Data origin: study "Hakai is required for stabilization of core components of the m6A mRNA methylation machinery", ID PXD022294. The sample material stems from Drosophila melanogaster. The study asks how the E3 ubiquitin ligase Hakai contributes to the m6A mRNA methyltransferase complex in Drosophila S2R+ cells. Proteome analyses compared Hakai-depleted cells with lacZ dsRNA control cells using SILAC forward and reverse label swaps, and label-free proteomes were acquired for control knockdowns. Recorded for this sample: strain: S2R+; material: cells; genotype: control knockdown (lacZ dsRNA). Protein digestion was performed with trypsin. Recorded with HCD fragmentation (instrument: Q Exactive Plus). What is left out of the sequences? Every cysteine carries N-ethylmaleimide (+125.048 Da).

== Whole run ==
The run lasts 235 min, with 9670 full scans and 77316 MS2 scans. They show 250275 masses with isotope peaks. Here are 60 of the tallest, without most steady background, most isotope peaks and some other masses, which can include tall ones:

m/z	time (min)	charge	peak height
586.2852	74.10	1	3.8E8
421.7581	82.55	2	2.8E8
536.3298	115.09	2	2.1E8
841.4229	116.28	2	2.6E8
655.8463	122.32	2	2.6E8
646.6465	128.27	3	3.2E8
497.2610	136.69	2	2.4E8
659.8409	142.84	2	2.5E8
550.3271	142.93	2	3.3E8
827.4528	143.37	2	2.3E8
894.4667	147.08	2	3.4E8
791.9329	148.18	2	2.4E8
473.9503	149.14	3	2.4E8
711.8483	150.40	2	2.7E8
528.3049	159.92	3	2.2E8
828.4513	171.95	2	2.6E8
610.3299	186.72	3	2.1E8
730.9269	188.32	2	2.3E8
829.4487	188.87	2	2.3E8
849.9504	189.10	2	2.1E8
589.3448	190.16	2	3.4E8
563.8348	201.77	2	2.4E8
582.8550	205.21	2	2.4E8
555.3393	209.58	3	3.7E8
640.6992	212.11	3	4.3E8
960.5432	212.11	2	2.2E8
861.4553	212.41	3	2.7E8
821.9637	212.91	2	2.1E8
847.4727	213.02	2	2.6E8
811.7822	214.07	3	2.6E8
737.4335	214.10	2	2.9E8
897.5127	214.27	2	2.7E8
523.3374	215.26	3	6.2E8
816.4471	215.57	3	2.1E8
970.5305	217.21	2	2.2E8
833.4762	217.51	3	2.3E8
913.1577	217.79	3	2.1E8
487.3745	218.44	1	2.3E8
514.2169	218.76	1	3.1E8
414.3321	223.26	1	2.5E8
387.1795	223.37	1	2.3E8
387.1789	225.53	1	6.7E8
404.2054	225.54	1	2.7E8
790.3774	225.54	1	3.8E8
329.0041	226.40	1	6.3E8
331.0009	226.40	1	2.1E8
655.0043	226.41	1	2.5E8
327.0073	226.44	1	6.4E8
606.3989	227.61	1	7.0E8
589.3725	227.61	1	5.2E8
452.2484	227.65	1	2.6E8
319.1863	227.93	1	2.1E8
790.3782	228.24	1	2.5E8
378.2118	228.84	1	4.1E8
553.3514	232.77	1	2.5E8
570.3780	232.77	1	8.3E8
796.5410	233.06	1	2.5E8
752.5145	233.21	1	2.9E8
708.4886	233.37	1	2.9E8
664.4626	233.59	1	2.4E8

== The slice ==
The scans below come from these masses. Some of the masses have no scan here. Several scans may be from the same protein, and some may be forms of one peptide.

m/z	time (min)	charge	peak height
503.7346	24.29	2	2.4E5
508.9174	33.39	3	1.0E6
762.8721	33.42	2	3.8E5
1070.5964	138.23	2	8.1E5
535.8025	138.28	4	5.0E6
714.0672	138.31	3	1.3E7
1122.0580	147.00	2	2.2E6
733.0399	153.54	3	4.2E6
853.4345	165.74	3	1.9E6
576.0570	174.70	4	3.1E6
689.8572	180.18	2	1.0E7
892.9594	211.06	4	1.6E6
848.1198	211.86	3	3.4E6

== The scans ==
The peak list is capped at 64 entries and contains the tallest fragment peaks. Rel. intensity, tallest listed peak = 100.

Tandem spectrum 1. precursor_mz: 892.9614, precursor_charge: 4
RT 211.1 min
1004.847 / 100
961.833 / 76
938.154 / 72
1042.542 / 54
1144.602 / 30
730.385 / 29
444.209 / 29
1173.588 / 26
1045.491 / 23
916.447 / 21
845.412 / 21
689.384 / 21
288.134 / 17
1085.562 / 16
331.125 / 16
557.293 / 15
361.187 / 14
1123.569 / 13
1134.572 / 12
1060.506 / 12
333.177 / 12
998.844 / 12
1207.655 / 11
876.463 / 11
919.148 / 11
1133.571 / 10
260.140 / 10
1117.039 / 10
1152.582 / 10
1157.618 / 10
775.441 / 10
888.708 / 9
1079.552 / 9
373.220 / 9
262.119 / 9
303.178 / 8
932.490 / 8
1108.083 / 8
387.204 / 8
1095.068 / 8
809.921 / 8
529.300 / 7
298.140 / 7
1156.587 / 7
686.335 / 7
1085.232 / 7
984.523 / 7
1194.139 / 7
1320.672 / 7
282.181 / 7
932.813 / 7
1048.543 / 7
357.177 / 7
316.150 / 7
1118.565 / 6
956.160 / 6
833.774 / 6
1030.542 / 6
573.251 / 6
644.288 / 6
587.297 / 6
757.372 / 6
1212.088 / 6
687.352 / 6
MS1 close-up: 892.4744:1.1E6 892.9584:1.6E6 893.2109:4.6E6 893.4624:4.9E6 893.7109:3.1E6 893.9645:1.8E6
Candidates, best first: {"LSDQLEAGQQTIAVLRDEVESLKEAN(deam)GQLEQR": 0.98}
Annotated peaks: 1004.847 = y(27)+++, 961.833 = y(26)+++, 938.154 = y(25)+++, 1042.542 = y(28)+++, 730.385 = y(6), 444.209 = b(4), 1173.588 = y(10), 1045.491 = y(9), 916.447 = y(8), 845.412 = y(7), 1085.562 = y(29)+++ M+1, 331.125 = int. SDQ, 557.293 = b(5), 1123.569 = y(30)+++, 1134.572 = y(20)-NH3++, 876.463 = y(23)+++, 919.148 = y(24)+++, 1133.571 = b(21)-NH3++, 1152.582 = y(31)+++, 888.708 = prec-NH3++++, 303.178 = y(2), 529.300 = a(5), 298.140 = b(3)-H2O, 686.335 = b(6), 1085.232 = y(29)+++, 357.177 = int. DQL, 316.150 = b(3), 833.774 = y(22)+++, 587.297 = y(10)++, 757.372 = b(7), 687.352 = y(12)++

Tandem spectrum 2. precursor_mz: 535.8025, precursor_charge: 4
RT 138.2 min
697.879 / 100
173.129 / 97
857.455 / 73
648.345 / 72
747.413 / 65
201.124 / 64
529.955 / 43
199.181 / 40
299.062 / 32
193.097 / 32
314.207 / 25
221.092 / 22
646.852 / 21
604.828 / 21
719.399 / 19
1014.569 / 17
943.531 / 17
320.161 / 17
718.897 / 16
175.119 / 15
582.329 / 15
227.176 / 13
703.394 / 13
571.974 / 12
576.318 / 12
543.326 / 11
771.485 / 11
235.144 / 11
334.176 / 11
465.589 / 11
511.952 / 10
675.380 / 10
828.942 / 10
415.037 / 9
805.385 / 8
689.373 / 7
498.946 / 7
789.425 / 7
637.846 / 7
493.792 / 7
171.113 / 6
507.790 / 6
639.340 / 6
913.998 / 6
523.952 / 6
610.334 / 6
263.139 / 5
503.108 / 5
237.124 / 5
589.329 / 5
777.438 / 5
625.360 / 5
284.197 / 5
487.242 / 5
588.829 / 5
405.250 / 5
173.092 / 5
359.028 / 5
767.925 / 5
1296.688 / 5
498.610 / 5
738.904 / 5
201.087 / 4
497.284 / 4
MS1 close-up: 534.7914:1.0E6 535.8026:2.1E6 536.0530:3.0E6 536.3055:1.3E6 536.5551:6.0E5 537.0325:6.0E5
Candidates, best first: {"SLLIGYVVSGHAGDKQQVLR": 0.99}
Annotated peaks: 697.879 = y(13)++, 173.129 = a(2), 857.455 = y(16)++, 648.345 = y(12)++, 747.413 = y(14)++, 201.124 = b(2), 199.181 = int. LL-CO, 193.097 = int. GY-CO, 314.207 = b(3), 221.092 = int. GY, 604.828 = y(11)++, 1014.569 = y(9), 943.531 = y(8), 320.161 = int. GYV, 175.119 = y(1), 227.176 = int. LL, 571.974 = y(16)+++, 576.318 = y(10)++, 771.485 = y(6), 235.144 = int. YV-CO, 334.176 = int. IGY, 465.589 = y(13)+++, 828.942 = y(15)++, 689.373 = y(13)-NH3++, 498.946 = y(14)+++ M+1, 171.113 = int. IG, 507.790 = y(9)++, 639.340 = y(12)-H2O++, 913.998 = y(17)++, 263.139 = int. YV, 284.197 = int. LIG, 498.610 = y(14)+++, 738.904 = y(14)-NH3++

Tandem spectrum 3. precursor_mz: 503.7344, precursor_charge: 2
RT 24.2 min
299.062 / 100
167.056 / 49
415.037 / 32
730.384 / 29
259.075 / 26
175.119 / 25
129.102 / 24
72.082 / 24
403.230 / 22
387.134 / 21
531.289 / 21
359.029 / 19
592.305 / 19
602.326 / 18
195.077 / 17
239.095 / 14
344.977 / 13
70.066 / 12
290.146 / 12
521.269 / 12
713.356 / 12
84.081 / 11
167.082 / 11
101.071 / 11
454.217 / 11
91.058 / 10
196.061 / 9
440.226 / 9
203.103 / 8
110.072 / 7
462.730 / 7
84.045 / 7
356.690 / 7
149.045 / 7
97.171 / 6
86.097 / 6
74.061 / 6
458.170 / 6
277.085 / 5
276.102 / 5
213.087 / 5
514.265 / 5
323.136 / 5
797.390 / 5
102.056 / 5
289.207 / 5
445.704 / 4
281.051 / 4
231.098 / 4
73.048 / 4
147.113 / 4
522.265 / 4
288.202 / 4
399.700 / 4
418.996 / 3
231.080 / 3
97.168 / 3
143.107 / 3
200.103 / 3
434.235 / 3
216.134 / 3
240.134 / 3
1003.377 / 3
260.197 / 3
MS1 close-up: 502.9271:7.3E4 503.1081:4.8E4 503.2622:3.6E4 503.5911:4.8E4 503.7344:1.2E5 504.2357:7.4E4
Candidates, best first: {"EM(ox)QAQLDR": 0.99}
Annotated peaks: 730.384 = y(6), 259.075 = b(2)-H2O, 175.119 = y(1), 403.230 = y(3), 387.134 = b(3)-H2O, 531.289 = y(4), 602.326 = y(5), 290.146 = y(2), 713.356 = y(6)-NH3, 101.071 = imm(Q), 84.045 = imm(E-H2O), 356.690 = y(6)-H2O++, 86.097 = imm(L/I), 458.170 = b(4)-H2O, 277.085 = b(2), 213.087 = b(2)-CH4SO, 514.265 = y(4)-NH3, 102.056 = a(1)

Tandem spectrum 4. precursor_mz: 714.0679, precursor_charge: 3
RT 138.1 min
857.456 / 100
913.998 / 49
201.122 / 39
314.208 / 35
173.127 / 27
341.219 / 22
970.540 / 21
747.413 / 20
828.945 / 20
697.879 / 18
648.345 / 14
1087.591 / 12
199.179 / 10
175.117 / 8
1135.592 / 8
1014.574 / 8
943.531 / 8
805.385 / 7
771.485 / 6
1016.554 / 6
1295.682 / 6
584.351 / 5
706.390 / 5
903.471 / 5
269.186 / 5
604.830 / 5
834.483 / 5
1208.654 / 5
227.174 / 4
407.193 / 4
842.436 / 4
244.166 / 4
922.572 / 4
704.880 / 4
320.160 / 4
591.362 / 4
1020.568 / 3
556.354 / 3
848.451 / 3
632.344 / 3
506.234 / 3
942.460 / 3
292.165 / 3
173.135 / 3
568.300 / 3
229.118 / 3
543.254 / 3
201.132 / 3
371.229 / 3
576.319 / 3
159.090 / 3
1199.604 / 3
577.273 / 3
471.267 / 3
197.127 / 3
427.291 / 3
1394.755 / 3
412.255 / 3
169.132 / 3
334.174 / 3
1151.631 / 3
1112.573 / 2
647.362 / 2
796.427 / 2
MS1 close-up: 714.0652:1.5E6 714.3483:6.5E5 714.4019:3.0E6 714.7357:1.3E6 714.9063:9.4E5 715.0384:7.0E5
The same neutral mass as scan 2, in a different charge state and at about the same time. The peaks in common include that scan's y(10)++, y(11)++, y(12)++, y(13)++, y(14)++, y(15)++, y(16)++ and y(17)++.
Candidates, best first: {"SLLIGYVVSGHAGDKQQVLR": 0.99}
Annotated peaks: 857.456 = y(16)++, 913.998 = y(17)++, 201.122 = b(2), 314.208 = b(3), 173.127 = a(2), 341.219 = int. QVL, 970.540 = y(18)++, 747.413 = y(14)++, 828.945 = y(15)++, 697.879 = y(13)++, 648.345 = y(12)++, 199.179 = int. LL-CO, 175.117 = y(1), 1014.574 = y(9), 943.531 = y(8), 771.485 = y(6), 1295.682 = y(12), 604.830 = y(11)++, 1208.654 = y(11), 227.174 = int. LL, 320.160 = int. GYV, 848.451 = y(16)-H2O++, 576.319 = y(10)++, 427.291 = b(4), 1394.755 = y(13), 334.174 = int. IGY, 1151.631 = y(10), 647.362 = y(18)+++

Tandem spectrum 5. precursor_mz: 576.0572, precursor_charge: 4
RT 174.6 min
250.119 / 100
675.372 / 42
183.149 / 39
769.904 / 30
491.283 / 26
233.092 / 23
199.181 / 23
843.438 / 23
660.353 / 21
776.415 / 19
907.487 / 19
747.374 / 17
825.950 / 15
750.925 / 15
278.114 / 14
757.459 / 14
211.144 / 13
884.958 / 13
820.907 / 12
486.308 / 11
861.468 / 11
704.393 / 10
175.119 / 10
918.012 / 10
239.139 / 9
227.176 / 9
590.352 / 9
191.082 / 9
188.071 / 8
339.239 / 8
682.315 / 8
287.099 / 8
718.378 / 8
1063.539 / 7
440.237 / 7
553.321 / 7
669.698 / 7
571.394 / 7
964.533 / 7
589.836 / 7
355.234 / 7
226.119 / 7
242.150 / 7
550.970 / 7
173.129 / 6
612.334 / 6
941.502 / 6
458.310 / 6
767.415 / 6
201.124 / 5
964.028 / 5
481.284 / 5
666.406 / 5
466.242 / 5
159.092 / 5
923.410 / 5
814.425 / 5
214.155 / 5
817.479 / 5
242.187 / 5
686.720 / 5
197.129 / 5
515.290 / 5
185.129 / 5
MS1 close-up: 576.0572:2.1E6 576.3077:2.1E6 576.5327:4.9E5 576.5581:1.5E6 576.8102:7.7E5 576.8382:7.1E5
Candidates, best first: no confident match

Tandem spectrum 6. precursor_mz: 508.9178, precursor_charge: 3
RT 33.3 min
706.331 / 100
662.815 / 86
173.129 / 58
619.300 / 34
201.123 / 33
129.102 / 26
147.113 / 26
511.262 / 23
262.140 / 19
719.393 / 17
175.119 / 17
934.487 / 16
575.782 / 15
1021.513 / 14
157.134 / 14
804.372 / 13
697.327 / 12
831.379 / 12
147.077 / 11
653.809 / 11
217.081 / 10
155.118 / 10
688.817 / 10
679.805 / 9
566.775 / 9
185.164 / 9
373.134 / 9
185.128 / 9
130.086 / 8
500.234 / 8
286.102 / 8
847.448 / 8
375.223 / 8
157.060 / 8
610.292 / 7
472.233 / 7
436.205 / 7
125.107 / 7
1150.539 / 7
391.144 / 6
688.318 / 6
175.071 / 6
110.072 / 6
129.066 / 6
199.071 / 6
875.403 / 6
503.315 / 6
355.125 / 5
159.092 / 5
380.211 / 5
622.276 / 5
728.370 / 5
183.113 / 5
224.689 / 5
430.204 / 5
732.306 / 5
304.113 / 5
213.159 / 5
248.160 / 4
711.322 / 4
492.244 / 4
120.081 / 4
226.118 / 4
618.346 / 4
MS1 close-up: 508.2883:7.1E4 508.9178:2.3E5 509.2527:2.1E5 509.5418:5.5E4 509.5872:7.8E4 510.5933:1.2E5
Candidates, best first: {"LSSSESSQTDKIDK": 0.99}
Annotated peaks: 706.331 = y(13)++, 662.815 = y(12)++, 173.129 = a(2), 619.300 = y(11)++, 201.123 = b(2), 129.102 = y(1)-H2O, 147.113 = y(1), 511.262 = y(9)++, 262.140 = y(2), 719.393 = y(6), 934.487 = y(8), 575.782 = y(10)++, 1021.513 = y(9), 697.327 = y(13)-H2O++, 147.077 = int. SS-CO, 653.809 = y(12)-H2O++, 217.081 = int. SE, 566.775 = y(10)-H2O++, 130.086 = y(1)-NH3, 286.102 = int. SSE-H2O, 847.448 = y(7), 375.223 = y(3), 157.060 = int. SS-H2O, 610.292 = y(11)-H2O++, 391.144 = int. SSSE, 175.071 = int. SS, 199.071 = int. SE-H2O, 503.315 = y(4), 183.113 = b(2)-H2O, 304.113 = int. SSE, 618.346 = y(5)

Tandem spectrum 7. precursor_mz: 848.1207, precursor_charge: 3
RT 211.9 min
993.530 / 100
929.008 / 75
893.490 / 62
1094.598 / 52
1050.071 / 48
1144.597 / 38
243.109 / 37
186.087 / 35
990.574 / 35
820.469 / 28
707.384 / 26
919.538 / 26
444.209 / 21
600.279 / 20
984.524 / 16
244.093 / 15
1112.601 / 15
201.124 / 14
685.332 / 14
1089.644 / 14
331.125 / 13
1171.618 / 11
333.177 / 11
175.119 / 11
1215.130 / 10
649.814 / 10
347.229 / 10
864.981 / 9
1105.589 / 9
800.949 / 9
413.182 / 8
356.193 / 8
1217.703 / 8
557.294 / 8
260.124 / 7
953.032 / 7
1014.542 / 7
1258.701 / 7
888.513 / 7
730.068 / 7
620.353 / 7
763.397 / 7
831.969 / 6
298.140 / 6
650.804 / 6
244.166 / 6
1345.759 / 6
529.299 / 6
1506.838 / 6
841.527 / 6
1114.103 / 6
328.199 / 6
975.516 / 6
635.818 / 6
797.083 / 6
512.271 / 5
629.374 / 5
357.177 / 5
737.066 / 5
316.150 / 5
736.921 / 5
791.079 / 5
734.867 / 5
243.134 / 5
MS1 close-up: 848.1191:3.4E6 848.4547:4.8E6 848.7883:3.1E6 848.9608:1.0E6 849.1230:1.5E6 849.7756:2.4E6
Against scan 1, the neutral mass is about 1026.48 Da lighter. The peaks in common include scan 1's b(3), b(4) and b(5).
Candidates, best first: {"LSDQLEAGQQTIAVLRDEVESLK": 0.99}
Annotated peaks: 993.530 = y(18)++, 929.008 = y(17)++, 893.490 = y(16)++, 1050.071 = y(19)++, 186.087 = int. GQ, 444.209 = b(4), 244.093 = int. DQ, 201.124 = b(2), 331.125 = int. SDQ, 1171.618 = y(21)++, 1215.130 = y(22)++, 347.229 = y(3), 864.981 = y(15)++, 1105.589 = y(20)-NH3++, 800.949 = y(14)++, 557.294 = b(5), 1258.701 = y(11), 298.140 = b(3)-H2O, 529.299 = a(5), 1114.103 = y(20)++, 975.516 = y(8), 357.177 = int. DQL, 316.150 = b(3), 736.921 = y(13)++, 243.134 = int. LE

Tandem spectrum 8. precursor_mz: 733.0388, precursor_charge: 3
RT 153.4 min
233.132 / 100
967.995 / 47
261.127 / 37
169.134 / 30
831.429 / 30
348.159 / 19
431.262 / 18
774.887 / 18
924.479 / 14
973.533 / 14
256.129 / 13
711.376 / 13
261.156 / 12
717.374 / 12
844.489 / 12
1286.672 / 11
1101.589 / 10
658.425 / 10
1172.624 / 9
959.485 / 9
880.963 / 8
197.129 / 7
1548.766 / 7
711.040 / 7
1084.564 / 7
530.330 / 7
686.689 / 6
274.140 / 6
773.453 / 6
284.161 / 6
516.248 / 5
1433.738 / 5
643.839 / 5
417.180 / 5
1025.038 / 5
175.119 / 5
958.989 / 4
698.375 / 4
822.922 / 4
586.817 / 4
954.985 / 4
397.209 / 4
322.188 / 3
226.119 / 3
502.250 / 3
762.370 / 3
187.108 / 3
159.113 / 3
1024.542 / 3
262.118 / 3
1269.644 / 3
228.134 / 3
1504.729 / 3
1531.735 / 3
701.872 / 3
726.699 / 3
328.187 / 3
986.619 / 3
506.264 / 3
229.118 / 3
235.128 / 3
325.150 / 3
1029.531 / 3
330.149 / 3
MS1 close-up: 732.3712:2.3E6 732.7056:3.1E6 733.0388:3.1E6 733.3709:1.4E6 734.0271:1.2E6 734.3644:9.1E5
Candidates, best first: {"M(ox)ISSVLDFNAQEADKVGLNK selected as M+2": 0.99}
Annotated peaks: 233.132 = a(2), 261.127 = b(2), 831.429 = y(15)++, 348.159 = b(3), 431.262 = y(4), 774.887 = y(14)++, 924.479 = y(17)++, 973.533 = y(9), 256.129 = int. SSV-H2O, 711.376 = prec-CH4SO+++ M+1, 261.156 = y(2), 717.374 = y(13)++, 844.489 = y(8), 1286.672 = y(12), 1101.589 = y(10), 658.425 = y(6), 1172.624 = y(11), 959.485 = b(9)-CH4SO, 880.963 = y(16)++, 197.129 = b(2)-CH4SO, 1548.766 = y(14), 711.040 = prec-CH4SO+++, 1084.564 = y(10)-NH3, 530.330 = y(5), 274.140 = int. SSV, 773.453 = y(7), 284.161 = b(3)-CH4SO, 516.248 = b(5)-H2O, 1433.738 = y(13), 643.839 = y(12)++, 417.180 = b(4)-H2O, 1025.038 = y(19)++ M+1, 698.375 = b(7)-CH4SO, 822.922 = y(15)-NH3++, 586.817 = y(11)++, 762.370 = b(7), 187.108 = int. SV, 159.113 = int. SV-CO, 1024.542 = y(19)++, 262.118 = int. FN, 1269.644 = y(12)-NH3, 228.134 = int. LN, 1531.735 = y(14)-NH3, 726.699 = prec-NH3+++, 328.187 = int. VLD, 229.118 = int. LD, 330.149 = b(3)-H2O

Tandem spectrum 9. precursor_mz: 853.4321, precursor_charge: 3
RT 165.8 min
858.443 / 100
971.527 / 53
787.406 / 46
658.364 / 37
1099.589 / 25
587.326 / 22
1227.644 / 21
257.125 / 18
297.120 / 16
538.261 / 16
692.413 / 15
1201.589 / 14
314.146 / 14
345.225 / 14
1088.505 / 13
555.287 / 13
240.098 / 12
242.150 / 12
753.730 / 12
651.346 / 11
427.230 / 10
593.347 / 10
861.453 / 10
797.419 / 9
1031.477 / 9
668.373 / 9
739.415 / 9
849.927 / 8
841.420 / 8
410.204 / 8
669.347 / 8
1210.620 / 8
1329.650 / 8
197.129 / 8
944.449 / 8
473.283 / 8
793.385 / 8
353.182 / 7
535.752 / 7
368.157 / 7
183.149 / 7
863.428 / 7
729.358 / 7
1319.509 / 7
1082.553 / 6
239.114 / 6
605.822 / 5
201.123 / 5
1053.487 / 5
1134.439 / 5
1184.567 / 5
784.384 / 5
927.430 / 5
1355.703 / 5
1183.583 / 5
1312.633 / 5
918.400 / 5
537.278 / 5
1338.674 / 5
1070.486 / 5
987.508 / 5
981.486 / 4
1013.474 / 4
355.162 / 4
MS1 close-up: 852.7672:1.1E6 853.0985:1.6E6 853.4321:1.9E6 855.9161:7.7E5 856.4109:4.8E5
Candidates, best first: {"QGQLQLEM(ox)SGLQQQLAEANQGLR selected as M+2": 0.95}
Annotated peaks: 858.443 = y(8), 971.527 = y(9), 787.406 = y(7), 658.364 = y(6), 1099.589 = y(10), 587.326 = y(5), 1227.644 = y(11), 257.125 = int. QQ, 297.120 = b(3)-NH3, 538.261 = b(5)-NH3, 1201.589 = b(11), 314.146 = b(3), 345.225 = y(3), 1088.505 = b(10), 555.287 = b(5), 242.150 = int. QL, 651.346 = b(6)-NH3, 427.230 = b(4), 797.419 = b(7), 1031.477 = b(9), 668.373 = b(6), 841.420 = y(8)-NH3, 410.204 = b(4)-NH3, 669.347 = y(12)-H2O++, 1210.620 = y(11)-NH3, 1329.650 = b(12), 944.449 = b(8), 473.283 = y(4), 1082.553 = y(10)-NH3, 1184.567 = b(11)-NH3, 927.430 = b(8)-NH3, 1355.703 = y(12), 1183.583 = b(11)-H2O, 537.278 = b(5)-H2O, 1338.674 = y(12)-NH3, 1070.486 = b(10)-H2O, 1013.474 = b(9)-H2O

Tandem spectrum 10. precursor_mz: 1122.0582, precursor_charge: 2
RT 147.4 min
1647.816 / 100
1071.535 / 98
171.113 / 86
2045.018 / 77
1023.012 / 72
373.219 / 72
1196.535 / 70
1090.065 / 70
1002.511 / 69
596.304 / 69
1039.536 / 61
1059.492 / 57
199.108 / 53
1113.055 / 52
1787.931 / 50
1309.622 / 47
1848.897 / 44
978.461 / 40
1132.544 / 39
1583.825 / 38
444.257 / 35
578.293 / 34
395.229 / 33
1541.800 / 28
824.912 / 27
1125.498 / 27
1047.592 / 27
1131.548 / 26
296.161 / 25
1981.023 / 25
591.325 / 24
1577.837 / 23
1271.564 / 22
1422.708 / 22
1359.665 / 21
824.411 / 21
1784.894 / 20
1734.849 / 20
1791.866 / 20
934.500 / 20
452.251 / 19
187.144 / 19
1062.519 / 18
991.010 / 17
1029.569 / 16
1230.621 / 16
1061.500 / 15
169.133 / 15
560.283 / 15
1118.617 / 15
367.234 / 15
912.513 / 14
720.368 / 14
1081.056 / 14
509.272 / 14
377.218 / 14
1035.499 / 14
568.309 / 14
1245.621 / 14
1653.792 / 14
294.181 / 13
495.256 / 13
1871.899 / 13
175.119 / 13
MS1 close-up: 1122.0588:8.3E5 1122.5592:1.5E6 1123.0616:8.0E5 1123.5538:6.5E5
Candidates, best first: {"TPPVGGSPQLLAM(ox)GSNEFAPTR": 0.99}
Annotated peaks: 1647.816 = y(15), 1071.535 = y(21)++, 171.113 = a(2), 2045.018 = y(20), 1023.012 = y(20)++, 373.219 = y(3), 1196.535 = y(11), 1090.065 = prec-CH4SO++, 596.304 = b(7), 1039.536 = y(21)-CH4SO++, 199.108 = b(2), 1113.055 = prec-H2O++, 1309.622 = y(12), 1848.897 = y(18), 978.461 = y(9), 1132.544 = y(11)-CH4SO, 1583.825 = y(15)-CH4SO, 444.257 = y(4), 578.293 = b(7)-H2O, 395.229 = b(4), 824.912 = y(15)++ M+1, 1125.498 = y(10), 1047.592 = b(11), 296.161 = b(3), 1981.023 = y(20)-CH4SO, 591.325 = y(5), 1422.708 = y(13), 824.411 = y(15)++, 1784.894 = y(18)-CH4SO, 1734.849 = y(16), 1791.866 = y(17), 934.500 = b(10), 452.251 = b(5), 991.010 = y(20)-CH4SO++, 1029.569 = b(11)-H2O, 1061.500 = y(10)-CH4SO, 1118.617 = b(12), 367.234 = a(4), 720.368 = y(6), 509.272 = b(6), 377.218 = b(4)-H2O, 568.309 = a(7), 1245.621 = y(12)-CH4SO, 294.181 = int. PPV, 495.256 = int. PPVGGS, 175.119 = y(1)

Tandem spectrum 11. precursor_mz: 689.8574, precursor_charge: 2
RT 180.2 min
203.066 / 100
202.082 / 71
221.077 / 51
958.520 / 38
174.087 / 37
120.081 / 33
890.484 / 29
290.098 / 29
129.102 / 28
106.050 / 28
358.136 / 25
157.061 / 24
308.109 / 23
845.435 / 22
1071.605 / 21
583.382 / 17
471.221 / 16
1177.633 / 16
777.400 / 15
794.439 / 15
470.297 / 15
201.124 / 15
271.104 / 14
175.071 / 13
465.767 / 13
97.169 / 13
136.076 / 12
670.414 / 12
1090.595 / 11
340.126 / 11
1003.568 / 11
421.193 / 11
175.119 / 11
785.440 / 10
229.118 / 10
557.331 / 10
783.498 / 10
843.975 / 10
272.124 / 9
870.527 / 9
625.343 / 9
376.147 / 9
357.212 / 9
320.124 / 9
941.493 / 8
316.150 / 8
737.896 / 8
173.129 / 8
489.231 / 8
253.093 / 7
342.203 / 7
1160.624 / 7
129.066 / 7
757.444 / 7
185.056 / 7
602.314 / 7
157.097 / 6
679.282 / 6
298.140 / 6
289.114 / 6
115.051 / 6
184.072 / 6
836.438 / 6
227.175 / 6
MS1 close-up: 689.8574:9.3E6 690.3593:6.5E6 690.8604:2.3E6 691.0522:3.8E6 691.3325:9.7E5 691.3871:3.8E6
Candidates, best first: {"NSSSILKDILSDS": 0.99}
Annotated peaks: 203.066 = y(2)-H2O, 202.082 = b(2), 221.077 = y(2), 958.520 = b(9), 174.087 = a(2), 890.484 = y(8), 290.098 = y(3)-H2O, 106.050 = y(1), 358.136 = b(4)-H2O, 157.061 = int. SS-H2O, 308.109 = y(3), 845.435 = b(8), 1071.605 = b(10), 471.221 = b(5)-H2O, 1177.633 = y(11), 777.400 = y(7), 470.297 = int. ILKD, 201.124 = int. SI, 271.104 = b(3)-H2O, 175.071 = int. SS, 1090.595 = y(10), 1003.568 = y(9), 421.193 = y(4), 229.118 = int. DI, 376.147 = b(4), 357.212 = int. LKD, 941.493 = b(9)-NH3, 316.150 = int. LSD, 173.129 = int. SI-CO, 489.231 = b(5), 342.203 = int. DIL, 185.056 = b(2)-NH3, 602.314 = b(6), 298.140 = int. LSD-H2O, 289.114 = b(3), 184.072 = b(2)-H2O, 227.175 = int. IL

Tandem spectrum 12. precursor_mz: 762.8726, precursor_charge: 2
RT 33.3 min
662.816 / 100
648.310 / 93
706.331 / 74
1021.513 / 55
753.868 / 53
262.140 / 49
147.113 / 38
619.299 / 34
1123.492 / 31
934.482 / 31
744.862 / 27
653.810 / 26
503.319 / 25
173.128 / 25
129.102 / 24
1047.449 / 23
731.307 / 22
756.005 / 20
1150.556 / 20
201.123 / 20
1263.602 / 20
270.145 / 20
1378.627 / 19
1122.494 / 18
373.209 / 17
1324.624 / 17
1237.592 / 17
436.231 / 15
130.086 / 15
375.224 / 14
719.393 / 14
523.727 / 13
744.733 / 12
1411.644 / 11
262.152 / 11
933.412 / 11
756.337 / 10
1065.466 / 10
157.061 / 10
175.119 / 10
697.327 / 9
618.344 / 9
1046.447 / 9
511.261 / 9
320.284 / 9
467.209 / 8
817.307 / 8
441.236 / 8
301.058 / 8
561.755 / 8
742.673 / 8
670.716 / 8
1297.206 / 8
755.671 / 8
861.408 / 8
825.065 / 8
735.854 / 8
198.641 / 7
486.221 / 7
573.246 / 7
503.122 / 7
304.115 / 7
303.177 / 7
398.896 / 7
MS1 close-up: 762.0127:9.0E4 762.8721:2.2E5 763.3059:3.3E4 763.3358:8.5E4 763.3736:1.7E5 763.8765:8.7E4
The same neutral mass as scan 6, in a different charge state and at about the same time. Recurring here: that scan's y(5), y(6), y(8), y(9), y(9)++, y(11)++, y(12)++ and y(13)++.
Candidates, best first: {"LSSSESSQTDKIDK": 0.99}
Annotated peaks: 662.816 = y(12)++, 706.331 = y(13)++, 1021.513 = y(9), 753.868 = prec-H2O++, 262.140 = y(2), 147.113 = y(1), 619.299 = y(11)++, 934.482 = y(8), 653.810 = y(12)-H2O++, 503.319 = y(4), 173.128 = a(2), 129.102 = y(1)-H2O, 1150.556 = y(10), 201.123 = b(2), 1263.602 = b(12), 270.145 = b(3)-H2O, 1378.627 = b(13), 1324.624 = y(12), 1237.592 = y(11), 130.086 = y(1)-NH3, 375.224 = y(3), 719.393 = y(6), 1411.644 = y(13), 697.327 = y(13)-H2O++, 618.344 = y(5), 511.261 = y(9)++, 486.221 = b(5)-H2O, 573.246 = b(6)-H2O, 304.115 = int. SSE

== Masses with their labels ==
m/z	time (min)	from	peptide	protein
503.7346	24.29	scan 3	EM(ox)QAQLDR	Gmap
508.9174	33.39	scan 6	LSSSESSQTDKIDK	Gmap
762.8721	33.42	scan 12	LSSSESSQTDKIDK	Gmap
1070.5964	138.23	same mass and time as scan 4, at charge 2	SLLIGYVVSGHAGDKQQVLR	Gmap
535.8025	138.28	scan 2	SLLIGYVVSGHAGDKQQVLR	Gmap
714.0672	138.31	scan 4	SLLIGYVVSGHAGDKQQVLR	Gmap
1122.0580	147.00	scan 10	TPPVGGSPQLLAM(ox)GSNEFAPTR	Gmap
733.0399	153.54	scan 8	M(ox)ISSVLDFNAQEADKVGLNK selected as M+2	Gmap
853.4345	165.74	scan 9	QGQLQLEM(ox)SGLQQQLAEANQGLR selected as M+2	Gmap
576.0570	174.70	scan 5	no label	-
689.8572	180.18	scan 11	NSSSILKDILSDS	Gmap
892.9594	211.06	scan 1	LSDQLEAGQQTIAVLRDEVESLKEAN(deam)GQLEQR	Gmap
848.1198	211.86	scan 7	LSDQLEAGQQTIAVLRDEVESLK	Gmap

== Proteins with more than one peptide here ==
- Scans 1, 2, 3, 4, 6, 7, 8, 9, 10, 11 and 12: 9 peptides of Golgi microtubule-associated protein, isoform D (Gmap, A0A4D6K5M0). These scans cover residues 1139-1169, 1174-1219, 1224-1263 and 1364-1398 of its 1401 residues.